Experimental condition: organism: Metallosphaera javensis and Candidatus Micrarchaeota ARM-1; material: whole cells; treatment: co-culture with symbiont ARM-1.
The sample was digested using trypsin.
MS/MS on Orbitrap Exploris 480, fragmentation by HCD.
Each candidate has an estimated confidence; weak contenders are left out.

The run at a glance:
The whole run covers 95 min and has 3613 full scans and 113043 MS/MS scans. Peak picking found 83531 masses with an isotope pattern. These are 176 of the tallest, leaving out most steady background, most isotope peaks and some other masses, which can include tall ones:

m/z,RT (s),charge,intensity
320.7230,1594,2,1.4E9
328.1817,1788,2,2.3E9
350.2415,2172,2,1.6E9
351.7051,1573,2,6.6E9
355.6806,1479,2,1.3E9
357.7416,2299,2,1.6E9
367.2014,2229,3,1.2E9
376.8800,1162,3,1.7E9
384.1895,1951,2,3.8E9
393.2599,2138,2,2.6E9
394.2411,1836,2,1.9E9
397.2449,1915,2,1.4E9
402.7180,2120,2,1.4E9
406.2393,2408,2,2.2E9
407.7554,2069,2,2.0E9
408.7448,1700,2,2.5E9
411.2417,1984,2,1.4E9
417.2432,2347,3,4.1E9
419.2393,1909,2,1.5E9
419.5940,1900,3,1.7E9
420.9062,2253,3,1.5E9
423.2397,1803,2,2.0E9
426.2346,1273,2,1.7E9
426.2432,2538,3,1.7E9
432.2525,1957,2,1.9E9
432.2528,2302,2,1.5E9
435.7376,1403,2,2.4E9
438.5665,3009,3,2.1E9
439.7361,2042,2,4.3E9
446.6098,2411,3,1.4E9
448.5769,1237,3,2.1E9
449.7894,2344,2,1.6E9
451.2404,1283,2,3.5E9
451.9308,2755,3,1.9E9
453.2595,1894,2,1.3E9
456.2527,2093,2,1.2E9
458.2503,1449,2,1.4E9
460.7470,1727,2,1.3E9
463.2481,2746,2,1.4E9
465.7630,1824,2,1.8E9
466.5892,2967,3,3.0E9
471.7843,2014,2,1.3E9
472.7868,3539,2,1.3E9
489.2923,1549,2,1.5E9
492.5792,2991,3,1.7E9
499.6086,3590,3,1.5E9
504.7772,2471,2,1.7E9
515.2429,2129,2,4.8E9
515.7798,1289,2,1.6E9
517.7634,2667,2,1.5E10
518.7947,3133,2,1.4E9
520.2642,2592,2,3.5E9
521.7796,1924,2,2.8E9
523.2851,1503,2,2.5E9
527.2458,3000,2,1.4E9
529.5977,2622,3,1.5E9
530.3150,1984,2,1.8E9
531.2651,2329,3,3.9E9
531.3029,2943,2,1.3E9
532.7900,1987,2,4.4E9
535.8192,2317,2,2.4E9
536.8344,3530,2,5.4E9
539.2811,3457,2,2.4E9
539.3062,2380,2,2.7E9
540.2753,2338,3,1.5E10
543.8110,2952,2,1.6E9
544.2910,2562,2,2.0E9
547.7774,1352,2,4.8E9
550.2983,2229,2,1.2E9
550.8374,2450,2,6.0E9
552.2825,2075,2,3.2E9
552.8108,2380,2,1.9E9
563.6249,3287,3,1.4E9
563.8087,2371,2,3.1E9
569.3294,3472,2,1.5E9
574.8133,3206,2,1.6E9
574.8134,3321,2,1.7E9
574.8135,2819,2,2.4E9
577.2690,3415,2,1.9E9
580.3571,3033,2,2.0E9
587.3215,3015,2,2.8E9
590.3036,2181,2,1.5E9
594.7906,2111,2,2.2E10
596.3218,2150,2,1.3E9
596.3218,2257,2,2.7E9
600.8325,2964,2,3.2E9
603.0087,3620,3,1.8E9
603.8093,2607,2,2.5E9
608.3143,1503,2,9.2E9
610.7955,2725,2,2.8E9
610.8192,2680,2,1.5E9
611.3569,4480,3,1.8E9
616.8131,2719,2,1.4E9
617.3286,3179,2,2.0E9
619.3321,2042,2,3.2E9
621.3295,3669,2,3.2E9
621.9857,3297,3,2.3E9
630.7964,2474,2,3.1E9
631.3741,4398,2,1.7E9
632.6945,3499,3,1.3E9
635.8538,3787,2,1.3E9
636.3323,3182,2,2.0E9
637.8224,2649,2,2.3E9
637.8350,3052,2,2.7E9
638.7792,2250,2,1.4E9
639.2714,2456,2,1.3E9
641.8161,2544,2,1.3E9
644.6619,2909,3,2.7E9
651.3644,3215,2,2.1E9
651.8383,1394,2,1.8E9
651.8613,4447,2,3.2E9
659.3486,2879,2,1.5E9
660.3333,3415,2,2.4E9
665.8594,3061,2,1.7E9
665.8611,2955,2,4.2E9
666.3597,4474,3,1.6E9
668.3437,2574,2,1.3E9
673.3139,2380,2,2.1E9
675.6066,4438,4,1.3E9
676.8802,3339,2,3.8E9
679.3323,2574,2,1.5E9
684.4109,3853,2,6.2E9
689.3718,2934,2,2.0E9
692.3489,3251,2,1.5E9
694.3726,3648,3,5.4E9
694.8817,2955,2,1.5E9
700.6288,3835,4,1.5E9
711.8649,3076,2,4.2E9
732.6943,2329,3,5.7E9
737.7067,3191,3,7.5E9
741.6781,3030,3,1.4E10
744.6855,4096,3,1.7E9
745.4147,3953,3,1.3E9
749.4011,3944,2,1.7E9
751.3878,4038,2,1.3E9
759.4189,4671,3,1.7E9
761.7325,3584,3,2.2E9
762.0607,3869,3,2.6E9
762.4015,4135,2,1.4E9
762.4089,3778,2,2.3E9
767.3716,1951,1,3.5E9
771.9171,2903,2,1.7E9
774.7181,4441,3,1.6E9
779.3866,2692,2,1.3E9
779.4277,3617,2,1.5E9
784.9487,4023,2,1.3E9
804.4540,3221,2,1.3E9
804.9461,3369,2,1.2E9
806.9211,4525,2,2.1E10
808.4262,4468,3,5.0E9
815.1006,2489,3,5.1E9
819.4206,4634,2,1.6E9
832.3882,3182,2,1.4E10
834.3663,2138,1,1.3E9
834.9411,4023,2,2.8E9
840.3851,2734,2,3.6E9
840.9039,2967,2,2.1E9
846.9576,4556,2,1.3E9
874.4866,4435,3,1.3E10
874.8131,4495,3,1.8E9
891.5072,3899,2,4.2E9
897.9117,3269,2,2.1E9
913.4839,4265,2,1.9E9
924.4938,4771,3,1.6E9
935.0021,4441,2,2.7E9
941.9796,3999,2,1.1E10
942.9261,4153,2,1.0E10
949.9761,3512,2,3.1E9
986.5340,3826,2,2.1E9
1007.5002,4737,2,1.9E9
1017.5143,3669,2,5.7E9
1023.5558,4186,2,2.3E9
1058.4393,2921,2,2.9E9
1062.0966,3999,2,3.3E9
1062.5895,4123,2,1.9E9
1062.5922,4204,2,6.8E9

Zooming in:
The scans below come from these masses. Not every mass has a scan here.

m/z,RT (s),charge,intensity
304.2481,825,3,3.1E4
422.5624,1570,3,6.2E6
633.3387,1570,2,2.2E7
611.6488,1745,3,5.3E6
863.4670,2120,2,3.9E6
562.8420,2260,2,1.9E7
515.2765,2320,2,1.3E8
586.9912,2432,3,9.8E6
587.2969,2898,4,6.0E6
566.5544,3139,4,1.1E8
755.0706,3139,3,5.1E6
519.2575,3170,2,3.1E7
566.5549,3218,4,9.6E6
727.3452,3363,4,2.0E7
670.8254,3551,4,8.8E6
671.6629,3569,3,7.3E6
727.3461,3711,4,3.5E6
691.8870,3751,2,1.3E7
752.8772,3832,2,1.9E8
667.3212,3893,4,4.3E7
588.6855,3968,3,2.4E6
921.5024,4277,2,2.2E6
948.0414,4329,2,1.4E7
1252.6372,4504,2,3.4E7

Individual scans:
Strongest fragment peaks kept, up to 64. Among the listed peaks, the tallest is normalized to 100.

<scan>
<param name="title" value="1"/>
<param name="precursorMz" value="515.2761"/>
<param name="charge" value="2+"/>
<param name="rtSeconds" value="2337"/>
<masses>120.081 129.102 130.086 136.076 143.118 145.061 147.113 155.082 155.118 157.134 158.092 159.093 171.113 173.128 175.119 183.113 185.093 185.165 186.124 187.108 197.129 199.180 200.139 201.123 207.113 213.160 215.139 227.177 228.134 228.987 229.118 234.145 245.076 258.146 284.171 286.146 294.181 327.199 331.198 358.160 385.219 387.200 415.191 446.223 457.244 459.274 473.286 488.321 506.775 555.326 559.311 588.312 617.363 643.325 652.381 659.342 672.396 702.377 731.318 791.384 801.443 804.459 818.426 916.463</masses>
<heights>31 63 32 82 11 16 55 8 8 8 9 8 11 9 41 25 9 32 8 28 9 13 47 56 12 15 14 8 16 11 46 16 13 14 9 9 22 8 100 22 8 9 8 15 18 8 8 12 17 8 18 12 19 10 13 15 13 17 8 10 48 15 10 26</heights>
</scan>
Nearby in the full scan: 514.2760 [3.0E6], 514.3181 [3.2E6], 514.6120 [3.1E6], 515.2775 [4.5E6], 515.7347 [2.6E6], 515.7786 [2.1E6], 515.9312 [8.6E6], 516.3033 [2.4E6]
Best hit: unknown

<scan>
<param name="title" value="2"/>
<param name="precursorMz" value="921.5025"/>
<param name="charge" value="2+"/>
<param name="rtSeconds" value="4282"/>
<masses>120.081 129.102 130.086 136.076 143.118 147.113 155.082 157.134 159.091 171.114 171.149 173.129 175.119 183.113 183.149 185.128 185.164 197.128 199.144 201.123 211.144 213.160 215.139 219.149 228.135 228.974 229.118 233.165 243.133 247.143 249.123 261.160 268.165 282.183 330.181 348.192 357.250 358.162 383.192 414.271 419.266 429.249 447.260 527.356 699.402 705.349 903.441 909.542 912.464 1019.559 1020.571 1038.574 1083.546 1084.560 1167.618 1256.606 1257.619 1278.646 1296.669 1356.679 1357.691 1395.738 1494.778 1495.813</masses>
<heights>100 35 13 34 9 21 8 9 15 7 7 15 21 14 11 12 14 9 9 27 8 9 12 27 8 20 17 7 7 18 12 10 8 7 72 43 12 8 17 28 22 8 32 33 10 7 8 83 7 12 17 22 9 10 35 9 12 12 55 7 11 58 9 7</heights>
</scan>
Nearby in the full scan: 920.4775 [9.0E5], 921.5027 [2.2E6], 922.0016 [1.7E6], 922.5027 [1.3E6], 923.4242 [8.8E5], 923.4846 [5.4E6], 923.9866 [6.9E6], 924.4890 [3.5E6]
Best hit: VTFVVEEEPLGDLGPLK - 99%
Annotation: Imm-F (120.081), y1-H2O (129.102), y1-NH3 (130.086), internal LG-CO (143.118), y1 (147.113), internal GP (155.082), internal LG (171.114), internal VV-CO (171.149), a2 (173.129), b2-H2O (183.113), internal PL-CO (183.149), internal VV (199.144), b2 (201.123), internal PL (211.144), internal FV-CO (219.149), internal VE (229.118), internal FV (247.143), internal TF (249.123), internal PLG (268.165), b3-H2O (330.181), b3 (348.192), y3 (357.250), internal VEE (358.162), internal PLGD (383.192), y4 (414.271), a4 (419.266), b4-H2O (429.249), b4 (447.260), y5 (527.356), y7 (699.402), y9 (909.542), y10-H2O (1020.571), y10 (1038.574), y11 (1167.618), y12 (1296.669), y13 (1395.738)

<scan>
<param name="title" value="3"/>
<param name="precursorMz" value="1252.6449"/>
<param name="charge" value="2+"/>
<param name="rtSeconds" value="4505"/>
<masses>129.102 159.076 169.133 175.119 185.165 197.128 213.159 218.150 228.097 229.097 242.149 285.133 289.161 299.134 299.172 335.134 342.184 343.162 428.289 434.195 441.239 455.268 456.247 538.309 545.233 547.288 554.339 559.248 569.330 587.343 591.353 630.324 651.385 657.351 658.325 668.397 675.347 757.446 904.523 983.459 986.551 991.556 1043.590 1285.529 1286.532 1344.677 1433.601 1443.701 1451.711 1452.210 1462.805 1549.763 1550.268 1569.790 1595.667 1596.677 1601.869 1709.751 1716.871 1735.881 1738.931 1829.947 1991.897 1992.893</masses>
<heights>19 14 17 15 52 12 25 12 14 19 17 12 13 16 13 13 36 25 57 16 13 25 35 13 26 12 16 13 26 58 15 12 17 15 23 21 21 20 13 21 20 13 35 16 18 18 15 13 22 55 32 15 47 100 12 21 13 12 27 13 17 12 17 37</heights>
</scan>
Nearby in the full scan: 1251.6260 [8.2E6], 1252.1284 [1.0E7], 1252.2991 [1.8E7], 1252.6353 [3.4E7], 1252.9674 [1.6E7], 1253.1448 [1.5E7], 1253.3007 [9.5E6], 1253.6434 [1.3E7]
Best hit: LQGYNVLFPQGWDTQGLPTELK - 90%
Annotation: y1-H2O (129.102), b2 (242.149), b3 (299.172), internal GYN (335.134), b5-NH3 (559.248), y5-H2O (569.330), y5 (587.343), b6-NH3 (658.325), b6 (675.347), y7 (757.446), y9 (986.551), y12 (1344.677), y14 (1569.790), y15 (1716.871), y16 (1829.947)

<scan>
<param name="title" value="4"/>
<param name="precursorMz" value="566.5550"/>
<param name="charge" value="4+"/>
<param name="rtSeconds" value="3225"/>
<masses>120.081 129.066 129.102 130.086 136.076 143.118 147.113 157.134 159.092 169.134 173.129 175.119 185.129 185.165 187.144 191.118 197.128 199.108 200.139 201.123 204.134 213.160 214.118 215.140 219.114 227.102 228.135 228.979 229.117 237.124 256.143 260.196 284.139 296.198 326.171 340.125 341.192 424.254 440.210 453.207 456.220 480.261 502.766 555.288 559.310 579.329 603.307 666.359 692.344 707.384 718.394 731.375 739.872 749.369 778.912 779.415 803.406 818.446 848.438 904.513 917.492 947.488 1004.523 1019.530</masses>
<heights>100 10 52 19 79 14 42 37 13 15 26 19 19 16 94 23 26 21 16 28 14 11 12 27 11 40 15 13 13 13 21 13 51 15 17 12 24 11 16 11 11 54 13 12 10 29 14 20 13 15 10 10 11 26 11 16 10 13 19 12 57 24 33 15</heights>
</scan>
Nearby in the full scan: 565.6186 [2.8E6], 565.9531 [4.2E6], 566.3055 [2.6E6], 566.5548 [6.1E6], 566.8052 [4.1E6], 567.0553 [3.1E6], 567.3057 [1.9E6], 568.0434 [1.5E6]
Best hit: PWPVVQPEVNIGVVGHVDHGK - 99%
Annotation: y1-H2O (129.102), y1-NH3 (130.086), y1 (147.113), Imm-W (159.092), y2 (204.134), a2 (256.143), b2 (284.139), internal PVV (296.198), internal PEV (326.171), y3 (341.192), internal PVVQ (424.254), y4 (456.220), b4 (480.261), y10^2+ (502.766), y5 (555.288), y11^2+ (559.310), b5 (579.329), y6 (692.344), b6 (707.384), y7 (749.369), y15^2+ (778.912), y15^2+ 13C (779.415), y8 (848.438), y10 (1004.523)

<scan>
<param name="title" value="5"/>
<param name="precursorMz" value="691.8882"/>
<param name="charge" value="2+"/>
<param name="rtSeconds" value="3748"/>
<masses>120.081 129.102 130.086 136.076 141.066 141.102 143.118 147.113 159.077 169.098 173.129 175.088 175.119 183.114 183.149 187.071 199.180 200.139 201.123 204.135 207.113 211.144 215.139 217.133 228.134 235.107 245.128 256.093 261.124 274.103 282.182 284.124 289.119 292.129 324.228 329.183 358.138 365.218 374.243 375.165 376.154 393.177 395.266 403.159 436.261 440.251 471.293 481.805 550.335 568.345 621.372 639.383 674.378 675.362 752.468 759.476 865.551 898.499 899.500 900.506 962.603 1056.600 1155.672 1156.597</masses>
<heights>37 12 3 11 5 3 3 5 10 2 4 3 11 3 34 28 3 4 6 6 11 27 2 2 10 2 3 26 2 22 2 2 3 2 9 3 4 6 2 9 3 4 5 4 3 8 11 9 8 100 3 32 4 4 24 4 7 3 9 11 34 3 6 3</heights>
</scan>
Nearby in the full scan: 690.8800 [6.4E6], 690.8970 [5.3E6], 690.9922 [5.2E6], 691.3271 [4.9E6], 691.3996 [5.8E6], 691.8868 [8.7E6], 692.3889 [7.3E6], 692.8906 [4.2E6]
Best hit: GESFPIIAPPGLGK - 99%
Annotation: Imm-F (120.081), y1-H2O (129.102), y1-NH3 (130.086), internal AP-CO (141.102), y1 (147.113), a2 (159.077), internal AP (169.098), internal PI-CO (183.149), b2 (187.071), y2 (204.135), internal SF-CO (207.113), internal PI (211.144), internal FP-CO (217.133), internal GLG (228.134), internal SF (235.107), internal FP (245.128), b3-H2O (256.093), b3 (274.103), internal IAP (282.182), internal PII (324.228), internal PPGL (365.218), y4 (374.243), internal PIIA (395.266), b4-H2O (403.159), y5 (471.293), y10^2+ (481.805), y6 (568.345), y7 (639.383), y8 (752.468), y9 (865.551), y10 (962.603)

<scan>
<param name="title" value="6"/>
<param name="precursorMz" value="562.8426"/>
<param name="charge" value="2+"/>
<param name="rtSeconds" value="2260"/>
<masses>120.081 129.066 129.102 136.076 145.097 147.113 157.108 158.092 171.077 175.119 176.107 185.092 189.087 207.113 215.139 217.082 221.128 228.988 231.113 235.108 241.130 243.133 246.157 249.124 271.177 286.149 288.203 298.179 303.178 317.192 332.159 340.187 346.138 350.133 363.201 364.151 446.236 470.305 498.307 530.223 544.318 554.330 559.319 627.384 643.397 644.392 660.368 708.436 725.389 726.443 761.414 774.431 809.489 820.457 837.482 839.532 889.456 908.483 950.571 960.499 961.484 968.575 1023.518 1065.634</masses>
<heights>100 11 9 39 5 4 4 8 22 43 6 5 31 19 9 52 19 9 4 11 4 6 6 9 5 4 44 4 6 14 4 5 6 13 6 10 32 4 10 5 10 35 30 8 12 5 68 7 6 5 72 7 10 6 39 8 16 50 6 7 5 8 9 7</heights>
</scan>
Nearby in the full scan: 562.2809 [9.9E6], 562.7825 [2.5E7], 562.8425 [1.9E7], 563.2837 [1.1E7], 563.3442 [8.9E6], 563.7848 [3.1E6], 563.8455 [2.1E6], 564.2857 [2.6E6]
Best hit: RELVELPLR - 90%; or RELVEPLLR - 10%
Two adjacent residues could be the other way round.
Annotation (first sequence): y1-H2O (157.108), y1-NH3 (158.092), y1 (175.119), y2-NH3 (271.177), b2 (286.149), y2 (288.203), internal ELP (340.187), a4 (470.305), b4 (498.307), precursor-NH3^2+ (554.330), y5 (627.384), y6-H2O (708.436), y6 (726.443), a7 (809.489), b7-NH3 (820.457), b7 (837.482), y7 (839.532), b8 (950.571), y8 (968.575)

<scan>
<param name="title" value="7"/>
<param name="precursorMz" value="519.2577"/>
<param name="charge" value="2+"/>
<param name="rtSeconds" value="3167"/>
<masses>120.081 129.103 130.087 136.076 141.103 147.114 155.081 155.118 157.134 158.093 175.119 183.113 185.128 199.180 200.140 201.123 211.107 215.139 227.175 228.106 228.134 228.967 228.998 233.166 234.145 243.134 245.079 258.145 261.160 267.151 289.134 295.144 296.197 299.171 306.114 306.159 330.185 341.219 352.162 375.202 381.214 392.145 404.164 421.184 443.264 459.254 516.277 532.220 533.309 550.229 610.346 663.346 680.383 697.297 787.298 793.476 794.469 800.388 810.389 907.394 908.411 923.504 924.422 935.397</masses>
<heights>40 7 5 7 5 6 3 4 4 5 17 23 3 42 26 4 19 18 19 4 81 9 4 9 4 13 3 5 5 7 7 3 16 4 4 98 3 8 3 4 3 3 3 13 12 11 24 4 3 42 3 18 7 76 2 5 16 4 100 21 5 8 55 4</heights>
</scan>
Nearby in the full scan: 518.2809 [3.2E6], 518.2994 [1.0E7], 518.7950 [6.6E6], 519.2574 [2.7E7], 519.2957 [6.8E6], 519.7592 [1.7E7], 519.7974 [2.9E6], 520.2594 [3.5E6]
Best hit: INLFEDMR - 99%
Annotation: Imm-F (120.081), y1-NH3 (158.093), y1 (175.119), a2 (200.140), b2-NH3 (211.107), b2 (228.134), internal LF-CO (233.166), internal LF (261.160), y2-NH3 (289.134), y2 (306.159), b3 (341.219), internal NLF (375.202), internal FED (392.145), y3-NH3 (404.164), y3 (421.184), y4-H2O (532.220), y4 (550.229), y5 (697.297), y6 (810.389), y7-NH3 (907.394), y7 (924.422)
Probably mixed in: LLFFGPSQK (2+, m/z 518.79): y1 (147.114), b2 (227.175), y4 (459.254), y5 (516.277), y6 (663.346), y8 (923.504)

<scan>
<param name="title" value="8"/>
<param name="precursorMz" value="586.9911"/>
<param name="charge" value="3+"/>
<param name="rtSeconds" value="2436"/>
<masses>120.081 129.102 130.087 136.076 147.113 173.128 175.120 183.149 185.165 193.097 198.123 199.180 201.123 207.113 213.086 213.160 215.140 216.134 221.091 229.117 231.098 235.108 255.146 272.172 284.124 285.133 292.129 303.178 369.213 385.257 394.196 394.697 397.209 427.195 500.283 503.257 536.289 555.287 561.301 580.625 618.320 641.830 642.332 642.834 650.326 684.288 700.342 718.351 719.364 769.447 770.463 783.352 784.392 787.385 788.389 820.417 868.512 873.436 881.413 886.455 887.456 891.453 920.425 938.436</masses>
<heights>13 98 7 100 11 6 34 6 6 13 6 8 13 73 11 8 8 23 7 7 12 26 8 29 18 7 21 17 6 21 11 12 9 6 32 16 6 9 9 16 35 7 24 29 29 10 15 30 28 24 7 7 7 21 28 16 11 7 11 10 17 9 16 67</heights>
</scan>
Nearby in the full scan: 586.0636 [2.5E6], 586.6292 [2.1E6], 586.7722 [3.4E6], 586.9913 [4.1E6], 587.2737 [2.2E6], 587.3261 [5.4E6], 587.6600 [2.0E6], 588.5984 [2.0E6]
Best hit: KVLVVDDVATTGGSLER - 90%
Annotation: y1 (175.120), y5 (561.301), y6 (618.320), y7 (719.364), b7 (769.447), y8 (820.417), b8 (868.512), y9-H2O (873.436), y9 (891.453)

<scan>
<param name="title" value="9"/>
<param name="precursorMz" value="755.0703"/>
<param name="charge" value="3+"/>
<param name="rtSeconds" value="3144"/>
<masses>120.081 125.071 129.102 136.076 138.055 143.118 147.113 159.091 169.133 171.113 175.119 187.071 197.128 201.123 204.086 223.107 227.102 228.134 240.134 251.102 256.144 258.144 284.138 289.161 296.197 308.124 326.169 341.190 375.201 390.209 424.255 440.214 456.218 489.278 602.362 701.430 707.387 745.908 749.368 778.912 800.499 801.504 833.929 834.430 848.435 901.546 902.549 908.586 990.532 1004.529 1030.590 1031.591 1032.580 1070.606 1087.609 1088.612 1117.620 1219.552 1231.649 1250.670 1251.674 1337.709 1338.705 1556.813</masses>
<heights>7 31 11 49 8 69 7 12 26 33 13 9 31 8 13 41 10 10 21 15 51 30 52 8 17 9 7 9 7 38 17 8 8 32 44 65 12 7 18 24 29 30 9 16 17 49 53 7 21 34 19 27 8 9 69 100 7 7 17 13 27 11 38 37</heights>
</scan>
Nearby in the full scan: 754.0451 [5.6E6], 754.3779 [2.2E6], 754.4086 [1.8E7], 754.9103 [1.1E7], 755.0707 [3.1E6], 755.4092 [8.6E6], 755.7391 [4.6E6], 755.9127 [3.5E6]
The same neutral mass as scan 4, in a different charge state. The peaks in common include that scan's b6, y1, y3, y4, y7, y8, y10 and y15^2+.
Best hit: PWPVVQPEVNIGVVGHVDHGK - 98%
Annotation: y1-H2O (129.102), y1 (147.113), Imm-W (159.091), a2 (256.144), b2 (284.138), internal PVV (296.197), internal PEV (326.169), y3 (341.190), internal PVVQ (424.255), internal PEVN (440.214), y4 (456.218), b6 (707.387), y7 (749.368), y15^2+ (778.912), y16-H2O^2+ (833.929), y16-NH3^2+ (834.430), y8 (848.435), y19^2+ (990.532), y10 (1004.529), y12 (1231.649), y15 (1556.813)

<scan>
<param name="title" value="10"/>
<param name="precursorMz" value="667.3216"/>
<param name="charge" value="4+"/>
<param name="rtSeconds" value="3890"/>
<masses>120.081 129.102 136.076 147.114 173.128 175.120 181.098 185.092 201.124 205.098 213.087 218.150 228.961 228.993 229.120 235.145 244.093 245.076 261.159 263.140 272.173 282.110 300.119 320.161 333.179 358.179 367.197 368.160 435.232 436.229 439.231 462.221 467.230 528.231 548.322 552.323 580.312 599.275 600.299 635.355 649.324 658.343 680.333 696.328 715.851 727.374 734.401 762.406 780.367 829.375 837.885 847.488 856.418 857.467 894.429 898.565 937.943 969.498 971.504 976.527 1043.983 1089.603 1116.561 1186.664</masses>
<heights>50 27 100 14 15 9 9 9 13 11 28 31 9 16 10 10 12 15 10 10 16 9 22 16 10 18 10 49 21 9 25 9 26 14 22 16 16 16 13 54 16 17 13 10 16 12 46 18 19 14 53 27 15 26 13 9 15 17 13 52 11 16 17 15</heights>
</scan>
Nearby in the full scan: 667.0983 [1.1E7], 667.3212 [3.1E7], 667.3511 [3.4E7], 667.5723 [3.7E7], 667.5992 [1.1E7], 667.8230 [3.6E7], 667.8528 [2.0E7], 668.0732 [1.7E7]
Best hit: unknown

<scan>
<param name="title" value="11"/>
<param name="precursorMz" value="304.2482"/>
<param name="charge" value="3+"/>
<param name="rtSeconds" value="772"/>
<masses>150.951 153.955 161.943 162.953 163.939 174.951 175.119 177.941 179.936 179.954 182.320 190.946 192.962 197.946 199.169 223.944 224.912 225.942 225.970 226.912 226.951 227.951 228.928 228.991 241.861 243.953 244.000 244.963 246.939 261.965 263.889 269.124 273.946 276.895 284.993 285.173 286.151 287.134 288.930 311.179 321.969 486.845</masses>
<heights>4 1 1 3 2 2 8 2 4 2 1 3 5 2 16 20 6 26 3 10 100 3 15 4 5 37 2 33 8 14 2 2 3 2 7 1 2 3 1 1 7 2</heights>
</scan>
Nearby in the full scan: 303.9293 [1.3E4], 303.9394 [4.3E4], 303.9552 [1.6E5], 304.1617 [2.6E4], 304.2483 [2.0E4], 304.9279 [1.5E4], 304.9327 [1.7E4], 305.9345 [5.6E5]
Best hit: no reliable match

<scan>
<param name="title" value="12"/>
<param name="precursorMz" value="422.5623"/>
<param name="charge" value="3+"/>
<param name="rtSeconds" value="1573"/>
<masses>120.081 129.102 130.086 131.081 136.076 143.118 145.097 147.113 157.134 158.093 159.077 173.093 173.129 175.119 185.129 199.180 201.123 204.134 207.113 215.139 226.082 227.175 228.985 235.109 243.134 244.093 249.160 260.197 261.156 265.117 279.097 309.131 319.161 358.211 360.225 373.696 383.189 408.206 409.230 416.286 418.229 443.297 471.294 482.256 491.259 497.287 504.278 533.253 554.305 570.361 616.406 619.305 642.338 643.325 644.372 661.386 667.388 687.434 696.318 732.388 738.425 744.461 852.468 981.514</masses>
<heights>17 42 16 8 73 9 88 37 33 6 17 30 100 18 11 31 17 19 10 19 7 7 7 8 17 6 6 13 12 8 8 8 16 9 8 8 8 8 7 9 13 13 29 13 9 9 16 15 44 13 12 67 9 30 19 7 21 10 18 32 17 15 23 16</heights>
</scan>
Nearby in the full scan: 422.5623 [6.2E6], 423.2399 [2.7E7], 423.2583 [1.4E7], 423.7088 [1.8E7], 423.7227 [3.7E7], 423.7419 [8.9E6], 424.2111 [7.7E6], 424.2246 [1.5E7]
Best hit: AK(+14.02)GSLVYDVDGK - 85%
Annotation: y1-H2O (129.102), y1-NH3 (130.086), Imm-Y (136.076), y1 (147.113), y2 (204.134), y3 (319.161), b4 (358.211), y4 (418.229), a5 (443.297), b5 (471.294), y5 (533.253), b6 (570.361), y6 (696.318)

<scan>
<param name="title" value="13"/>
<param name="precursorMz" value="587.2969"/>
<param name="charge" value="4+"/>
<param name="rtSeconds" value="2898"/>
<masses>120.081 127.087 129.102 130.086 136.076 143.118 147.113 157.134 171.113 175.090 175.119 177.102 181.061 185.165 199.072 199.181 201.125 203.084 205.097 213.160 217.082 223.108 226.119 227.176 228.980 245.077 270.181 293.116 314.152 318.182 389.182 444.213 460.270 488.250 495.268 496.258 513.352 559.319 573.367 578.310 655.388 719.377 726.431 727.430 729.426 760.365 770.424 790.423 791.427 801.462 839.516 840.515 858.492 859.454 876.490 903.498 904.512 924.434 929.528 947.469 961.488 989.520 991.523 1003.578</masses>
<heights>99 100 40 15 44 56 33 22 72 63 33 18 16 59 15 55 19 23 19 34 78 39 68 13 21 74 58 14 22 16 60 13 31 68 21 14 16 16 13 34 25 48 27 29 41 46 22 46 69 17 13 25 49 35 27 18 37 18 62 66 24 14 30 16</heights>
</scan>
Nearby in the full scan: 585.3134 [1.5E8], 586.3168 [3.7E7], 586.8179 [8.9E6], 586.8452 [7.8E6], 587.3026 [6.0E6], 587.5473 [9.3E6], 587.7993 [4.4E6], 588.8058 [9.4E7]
Best hit: AMALVHQQGGGTGFDFSELRPK - 90%
Annotation: Imm-F (120.081), y1-H2O (129.102), y1-NH3 (130.086), y1 (147.113), a2 (175.090), b2 (203.084), b10-H2O^2+ (488.250), y4 (513.352), y6 (729.426), y7-H2O (858.492), y7 (876.490), y8 (991.523)

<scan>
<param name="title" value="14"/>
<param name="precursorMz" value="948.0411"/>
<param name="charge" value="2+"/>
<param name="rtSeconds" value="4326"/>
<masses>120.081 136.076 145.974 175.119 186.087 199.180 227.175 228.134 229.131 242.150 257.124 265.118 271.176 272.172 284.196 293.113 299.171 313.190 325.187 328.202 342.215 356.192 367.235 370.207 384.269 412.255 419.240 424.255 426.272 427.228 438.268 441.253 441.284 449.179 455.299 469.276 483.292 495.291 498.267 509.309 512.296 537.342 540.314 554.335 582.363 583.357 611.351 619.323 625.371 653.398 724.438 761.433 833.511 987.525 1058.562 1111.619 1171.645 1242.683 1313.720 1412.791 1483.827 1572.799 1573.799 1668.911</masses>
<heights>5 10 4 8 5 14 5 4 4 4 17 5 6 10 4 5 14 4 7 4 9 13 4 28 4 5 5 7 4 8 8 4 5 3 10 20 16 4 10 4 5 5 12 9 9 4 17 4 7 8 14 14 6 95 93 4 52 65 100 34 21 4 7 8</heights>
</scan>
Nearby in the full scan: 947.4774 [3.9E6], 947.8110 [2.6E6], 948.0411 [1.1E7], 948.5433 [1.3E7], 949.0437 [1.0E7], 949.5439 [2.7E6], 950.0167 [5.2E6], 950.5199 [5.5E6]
Best hit: unassigned

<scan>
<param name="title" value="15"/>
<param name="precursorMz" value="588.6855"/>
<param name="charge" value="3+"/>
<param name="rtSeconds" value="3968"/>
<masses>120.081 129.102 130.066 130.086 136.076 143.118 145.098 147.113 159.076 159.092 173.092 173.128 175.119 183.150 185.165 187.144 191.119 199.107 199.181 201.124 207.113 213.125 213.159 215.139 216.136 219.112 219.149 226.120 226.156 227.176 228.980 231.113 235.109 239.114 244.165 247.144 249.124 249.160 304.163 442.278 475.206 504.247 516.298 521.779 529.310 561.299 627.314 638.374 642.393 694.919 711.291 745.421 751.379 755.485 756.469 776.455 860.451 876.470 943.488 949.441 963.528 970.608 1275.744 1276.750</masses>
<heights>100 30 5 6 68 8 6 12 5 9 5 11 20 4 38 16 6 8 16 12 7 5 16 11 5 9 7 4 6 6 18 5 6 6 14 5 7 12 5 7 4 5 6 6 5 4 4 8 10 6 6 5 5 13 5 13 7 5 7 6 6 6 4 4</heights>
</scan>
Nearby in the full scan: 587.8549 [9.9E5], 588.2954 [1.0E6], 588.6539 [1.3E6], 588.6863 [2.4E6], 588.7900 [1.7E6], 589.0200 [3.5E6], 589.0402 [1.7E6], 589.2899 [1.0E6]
Best hit: VIYLGTFSKILSPGLR - 99%
Annotation: Imm-F (120.081), Imm-Y (136.076), internal GT (159.076), internal LS-CO (173.128), y1 (175.119), a2 (185.165), internal IL-CO (199.181), internal LS (201.124), internal FS-CO (207.113), b2 (213.159), internal SK (216.136), internal IL (227.176), internal TF-H2O (231.113), internal FS (235.109), internal TF (249.124), y4 (442.278), y5 (529.310), y12^2+ (638.374), y6 (642.393), y13^2+ (694.919), y7 (755.485), y14^2+ (776.455), y9 (970.608), y12 (1275.744), y12 13C (1276.750)

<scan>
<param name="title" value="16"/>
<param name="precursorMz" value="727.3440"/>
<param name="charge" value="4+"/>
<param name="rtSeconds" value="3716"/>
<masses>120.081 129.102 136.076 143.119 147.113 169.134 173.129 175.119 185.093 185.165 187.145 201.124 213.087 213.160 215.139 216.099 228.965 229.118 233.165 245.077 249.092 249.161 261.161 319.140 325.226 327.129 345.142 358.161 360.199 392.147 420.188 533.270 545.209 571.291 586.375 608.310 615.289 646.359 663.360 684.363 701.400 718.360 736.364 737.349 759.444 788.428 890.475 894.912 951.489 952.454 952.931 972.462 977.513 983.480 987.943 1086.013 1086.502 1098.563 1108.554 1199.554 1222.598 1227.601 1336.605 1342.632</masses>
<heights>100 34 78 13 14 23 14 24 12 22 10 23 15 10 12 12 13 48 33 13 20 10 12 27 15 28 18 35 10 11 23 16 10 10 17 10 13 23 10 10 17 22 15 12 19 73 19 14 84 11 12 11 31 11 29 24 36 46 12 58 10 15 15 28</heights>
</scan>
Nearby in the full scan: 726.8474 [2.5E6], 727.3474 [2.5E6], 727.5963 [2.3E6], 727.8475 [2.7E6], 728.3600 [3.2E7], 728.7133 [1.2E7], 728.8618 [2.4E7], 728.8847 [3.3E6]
Best hit: FLN(+0.98)MVQPVADSLDHHPDLC(+57.02)VYYNR via the M+2 peak - 65%; or FLNMVQ(+0.98)PVADSLDHHPDLC(+57.02)VYYNR via the M+2 peak - 20%; or FLNMVQPVADSLDHHPDLC(+57.02)VYYNR via the M+3 peak - 5%
Deamidation and a 13C precursor both add about 1 Da.
Annotation (first sequence): Imm-F (120.081), Imm-Y (136.076), y1 (175.119), a2 (233.165), b2 (261.161), y4 (615.289), y14^2+ (894.912), y16^2+ (987.943), y18^2+ (1086.013), y9 (1199.554), y10 (1336.605)

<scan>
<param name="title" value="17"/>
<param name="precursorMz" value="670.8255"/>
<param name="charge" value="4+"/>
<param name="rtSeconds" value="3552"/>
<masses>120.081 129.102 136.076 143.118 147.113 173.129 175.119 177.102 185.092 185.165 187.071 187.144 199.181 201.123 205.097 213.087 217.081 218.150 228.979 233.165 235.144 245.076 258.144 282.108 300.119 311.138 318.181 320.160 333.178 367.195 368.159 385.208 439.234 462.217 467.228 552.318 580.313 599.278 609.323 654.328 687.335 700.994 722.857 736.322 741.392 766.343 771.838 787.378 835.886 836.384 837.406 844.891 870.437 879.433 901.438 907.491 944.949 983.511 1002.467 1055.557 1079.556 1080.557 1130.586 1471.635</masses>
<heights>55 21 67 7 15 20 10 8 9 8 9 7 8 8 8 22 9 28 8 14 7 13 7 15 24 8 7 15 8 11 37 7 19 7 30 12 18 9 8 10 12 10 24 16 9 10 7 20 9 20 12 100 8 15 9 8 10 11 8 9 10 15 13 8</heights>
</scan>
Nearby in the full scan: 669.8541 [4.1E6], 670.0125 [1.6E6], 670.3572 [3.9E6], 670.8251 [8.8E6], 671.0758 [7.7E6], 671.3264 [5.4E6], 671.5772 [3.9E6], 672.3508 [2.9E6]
Best hit: no reliable match

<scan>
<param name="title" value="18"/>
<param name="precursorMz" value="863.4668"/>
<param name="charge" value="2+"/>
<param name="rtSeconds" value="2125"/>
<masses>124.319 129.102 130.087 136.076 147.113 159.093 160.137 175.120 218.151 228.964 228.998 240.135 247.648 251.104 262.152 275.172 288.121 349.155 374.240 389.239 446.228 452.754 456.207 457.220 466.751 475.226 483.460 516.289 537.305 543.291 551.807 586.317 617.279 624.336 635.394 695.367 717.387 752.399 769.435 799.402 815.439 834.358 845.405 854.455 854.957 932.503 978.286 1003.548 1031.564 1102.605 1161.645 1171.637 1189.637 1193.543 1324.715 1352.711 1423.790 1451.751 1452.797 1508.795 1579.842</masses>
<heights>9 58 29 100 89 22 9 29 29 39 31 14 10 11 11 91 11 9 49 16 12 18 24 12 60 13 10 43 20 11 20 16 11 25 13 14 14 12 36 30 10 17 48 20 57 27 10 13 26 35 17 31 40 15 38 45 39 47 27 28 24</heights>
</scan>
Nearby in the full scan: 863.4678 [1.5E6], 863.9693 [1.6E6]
Best hit: R(+14.02)VVASQNYVASYVGAK - 80%
Annotation: y1-H2O (129.102), y1-NH3 (130.087), Imm-Y (136.076), y1 (147.113), y2 (218.151), internal SY (251.104), y3 (275.172), y4 (374.240), b8^2+ (466.751), b9^2+ (516.289), y5 (537.305), b10-NH3^2+ (543.291), b10^2+ (551.807), b11-H2O^2+ (586.317), y6 (624.336), y7 (695.367), b13-H2O^2+ (717.387), b7-NH3 (752.399), b7 (769.435), precursor-H2O^2+ (854.455), precursor-NH3^2+ (854.957), b8 (932.503), b9 (1031.564), b10 (1102.605), a11 (1161.645), b11-H2O (1171.637), b11 (1189.637), b12 (1352.711), b13 (1451.751), b14 (1508.795), b15 (1579.842)

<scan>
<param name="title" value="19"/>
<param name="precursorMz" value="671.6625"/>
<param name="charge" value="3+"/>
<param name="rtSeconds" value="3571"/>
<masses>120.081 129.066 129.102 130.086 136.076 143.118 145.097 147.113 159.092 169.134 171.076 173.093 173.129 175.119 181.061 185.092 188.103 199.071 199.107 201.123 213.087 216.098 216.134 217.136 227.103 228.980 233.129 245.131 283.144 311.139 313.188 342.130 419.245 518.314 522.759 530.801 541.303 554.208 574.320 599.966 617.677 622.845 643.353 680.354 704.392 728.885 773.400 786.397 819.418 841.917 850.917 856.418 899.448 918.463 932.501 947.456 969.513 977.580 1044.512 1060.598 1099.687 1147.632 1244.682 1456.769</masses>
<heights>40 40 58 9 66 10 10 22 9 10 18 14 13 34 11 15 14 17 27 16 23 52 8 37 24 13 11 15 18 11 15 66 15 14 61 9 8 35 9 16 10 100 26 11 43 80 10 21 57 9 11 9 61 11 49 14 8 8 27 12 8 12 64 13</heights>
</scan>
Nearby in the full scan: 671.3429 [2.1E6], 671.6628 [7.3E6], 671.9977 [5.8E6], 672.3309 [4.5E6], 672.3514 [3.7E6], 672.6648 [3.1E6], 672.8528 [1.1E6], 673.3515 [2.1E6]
Best hit: TNPEDPDPSKIDWVMLR - 99%
Annotation: Imm-W (159.092), y1 (175.119), internal PS (185.092), a2 (188.103), b2-NH3 (199.071), internal PE-CO (199.107), internal DP (213.087), b2 (216.098), internal SK (216.134), internal ML-CO (217.136), internal PE (227.103), internal ML (245.131), internal PSK (313.188), internal PED (342.130), y3 (419.245), y4 (518.314), y8^2+ (530.801), internal PEDPD (554.208), y9^2+ (574.320), y15^3+ (599.966), y10^2+ (622.845), y11^2+ (680.354), y5 (704.392), y12^2+ (728.885), y13^2+ (786.397), y6 (819.418), y14-H2O^2+ (841.917), y14^2+ (850.917), y15^2+ (899.448), y7 (932.501), y16-H2O^2+ (947.456), y8 (1060.598), y9 (1147.632), y10 (1244.682), y12 (1456.769)

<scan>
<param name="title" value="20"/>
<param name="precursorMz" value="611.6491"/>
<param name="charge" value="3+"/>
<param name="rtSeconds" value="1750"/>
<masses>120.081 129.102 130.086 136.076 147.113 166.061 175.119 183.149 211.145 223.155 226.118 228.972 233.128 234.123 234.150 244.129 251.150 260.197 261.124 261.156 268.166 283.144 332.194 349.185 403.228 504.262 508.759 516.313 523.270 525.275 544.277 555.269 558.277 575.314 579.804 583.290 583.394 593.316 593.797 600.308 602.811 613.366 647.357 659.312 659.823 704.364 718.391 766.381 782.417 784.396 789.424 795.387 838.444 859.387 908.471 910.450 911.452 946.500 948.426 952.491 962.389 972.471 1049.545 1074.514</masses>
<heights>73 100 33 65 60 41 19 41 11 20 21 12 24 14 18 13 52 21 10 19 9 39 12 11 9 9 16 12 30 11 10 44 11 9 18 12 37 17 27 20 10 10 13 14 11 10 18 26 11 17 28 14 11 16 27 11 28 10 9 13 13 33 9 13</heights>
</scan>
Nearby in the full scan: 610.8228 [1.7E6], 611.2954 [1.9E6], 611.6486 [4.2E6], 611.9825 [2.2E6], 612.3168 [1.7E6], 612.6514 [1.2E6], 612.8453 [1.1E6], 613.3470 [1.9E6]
Best hit: ADREKPSPYAAMLAANK - 99%
Annotation: y1-H2O (129.102), y1-NH3 (130.086), Imm-Y (136.076), y1 (147.113), y2-NH3 (244.129), y2 (261.156), y3 (332.194), b6^2+ (349.185), y4 (403.228), y5 (516.313), y10^2+ (525.275), b10^2+ (558.277), b5-NH3 (583.290), b11^2+ (593.797), b5 (600.308), y6 (647.357), b12^2+ (659.312), y7 (718.391), b7-H2O (766.381), b7 (784.396), y8 (789.424), y9 (952.491), y10 (1049.545)

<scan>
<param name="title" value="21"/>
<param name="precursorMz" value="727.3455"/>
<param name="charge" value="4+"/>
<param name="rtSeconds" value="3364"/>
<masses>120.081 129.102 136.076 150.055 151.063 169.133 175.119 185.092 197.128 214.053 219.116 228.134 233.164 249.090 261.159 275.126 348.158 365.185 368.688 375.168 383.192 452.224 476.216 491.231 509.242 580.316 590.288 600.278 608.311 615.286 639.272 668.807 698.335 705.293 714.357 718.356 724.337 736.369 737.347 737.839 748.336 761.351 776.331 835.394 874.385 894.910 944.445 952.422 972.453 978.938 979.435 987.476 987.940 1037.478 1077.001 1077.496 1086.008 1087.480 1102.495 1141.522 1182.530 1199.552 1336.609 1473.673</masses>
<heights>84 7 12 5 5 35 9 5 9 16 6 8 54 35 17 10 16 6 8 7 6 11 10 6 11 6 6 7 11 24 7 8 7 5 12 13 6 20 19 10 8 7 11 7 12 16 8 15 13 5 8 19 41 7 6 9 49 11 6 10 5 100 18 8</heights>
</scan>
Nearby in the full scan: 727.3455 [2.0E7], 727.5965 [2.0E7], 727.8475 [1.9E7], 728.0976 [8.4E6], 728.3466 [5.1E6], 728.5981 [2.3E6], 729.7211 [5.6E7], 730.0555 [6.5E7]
Best hit: FLNMVQPVADSLDHHPDLC(+57.02)VYYNR via the M+3 peak - 65%; or FLN(+0.98)MVQPVADSLDHHPDLC(+57.02)VYYNR via the M+2 peak - 25%; or FLNMVQ(+0.98)PVADSLDHHPDLC(+57.02)VYYNR via the M+2 peak - 5%
Deamidation and a 13C precursor both add about 1 Da.
Annotation (first sequence): Imm-F (120.081), Imm-Y (136.076), internal PV-CO (169.133), y1 (175.119), internal PV (197.128), internal LN (228.134), a2 (233.164), b2 (261.159), internal HH (275.126), internal PVAD (383.192), y3 (452.224), y9^2+ (600.278), y4 (615.286), y10^2+ (668.807), y5 (714.357), y18^3+ (724.337), y11^2+ (737.347), internal PDLC(+57.02)VY (748.336), y6 (874.385), y14^2+ (894.910), y15^2+ (952.422), y16-H2O^2+ (978.938), y16-NH3^2+ (979.435), y7 (987.476), y16^2+ (987.940), y17^2+ (1037.478), y18-H2O^2+ (1077.001), y18-NH3^2+ (1077.496), y18^2+ (1086.008), y8 (1102.495), y19-NH3^2+ (1141.522), y9-NH3 (1182.530), y9 (1199.552), y10 (1336.609), y11 (1473.673)

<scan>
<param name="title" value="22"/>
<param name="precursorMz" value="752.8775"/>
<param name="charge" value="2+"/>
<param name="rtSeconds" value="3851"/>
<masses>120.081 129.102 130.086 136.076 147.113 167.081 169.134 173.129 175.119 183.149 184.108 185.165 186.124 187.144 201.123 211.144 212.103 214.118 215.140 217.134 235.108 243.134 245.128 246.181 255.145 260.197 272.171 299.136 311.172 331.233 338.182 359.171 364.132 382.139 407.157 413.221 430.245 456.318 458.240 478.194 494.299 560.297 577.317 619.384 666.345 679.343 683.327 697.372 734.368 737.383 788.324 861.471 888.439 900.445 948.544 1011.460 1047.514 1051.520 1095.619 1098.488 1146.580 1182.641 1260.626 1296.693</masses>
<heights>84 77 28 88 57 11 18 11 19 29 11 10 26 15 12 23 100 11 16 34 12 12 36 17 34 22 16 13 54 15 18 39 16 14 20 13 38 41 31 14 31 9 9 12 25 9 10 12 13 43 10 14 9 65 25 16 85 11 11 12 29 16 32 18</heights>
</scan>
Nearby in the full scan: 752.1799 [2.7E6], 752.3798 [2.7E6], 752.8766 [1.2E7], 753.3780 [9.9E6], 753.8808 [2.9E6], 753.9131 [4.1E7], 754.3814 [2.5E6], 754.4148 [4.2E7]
Best hit: FPNVFYAGDYAIK - 99%
Annotation: Imm-F (120.081), y1-H2O (129.102), y1-NH3 (130.086), Imm-Y (136.076), y1 (147.113), internal PN-CO (184.108), internal NV-CO (186.124), internal PN (212.103), internal NV (214.118), a2 (217.134), internal YA (235.108), b2 (245.128), y2 (260.197), internal PNV (311.172), y3 (331.233), b3 (359.171), internal YAGD (407.157), a4 (430.245), b4 (458.240), y4 (494.299), y6 (666.345), y12^2+ (679.343), y7 (737.383), y8 (900.445), b9 (1011.460), y9 (1047.514), y10 (1146.580), y11 (1260.626)

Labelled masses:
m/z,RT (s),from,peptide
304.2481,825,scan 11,not assigned
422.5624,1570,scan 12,AK(+14.02)GSLVYDVDGK
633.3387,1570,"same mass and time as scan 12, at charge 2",AK(+14.02)GSLVYDVDGK
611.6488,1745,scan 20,ADREKPSPYAAMLAANK
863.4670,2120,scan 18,R(+14.02)VVASQNYVASYVGAK (uncertain)
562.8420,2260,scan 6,RELVELPLR
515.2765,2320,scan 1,not assigned
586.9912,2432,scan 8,KVLVVDDVATTGGSLER
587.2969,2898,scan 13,AMALVHQQGGGTGFDFSELRPK
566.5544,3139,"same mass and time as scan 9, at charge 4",PWPVVQPEVNIGVVGHVDHGK
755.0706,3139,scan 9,PWPVVQPEVNIGVVGHVDHGK
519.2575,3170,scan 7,INLFEDMR
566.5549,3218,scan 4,PWPVVQPEVNIGVVGHVDHGK
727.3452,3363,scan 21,FLNMVQPVADSLDHHPDLC(+57.02)VYYNR via the M+3 peak (uncertain)
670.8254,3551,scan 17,not assigned
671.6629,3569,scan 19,TNPEDPDPSKIDWVMLR
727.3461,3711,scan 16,FLN(+0.98)MVQPVADSLDHHPDLC(+57.02)VYYNR via the M+2 peak (uncertain)
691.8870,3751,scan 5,GESFPIIAPPGLGK
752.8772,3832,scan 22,FPNVFYAGDYAIK
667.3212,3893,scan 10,not assigned
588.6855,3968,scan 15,VIYLGTFSKILSPGLR
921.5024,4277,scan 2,VTFVVEEEPLGDLGPLK
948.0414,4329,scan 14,not assigned
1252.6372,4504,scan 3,LQGYNVLFPQGWDTQGLPTELK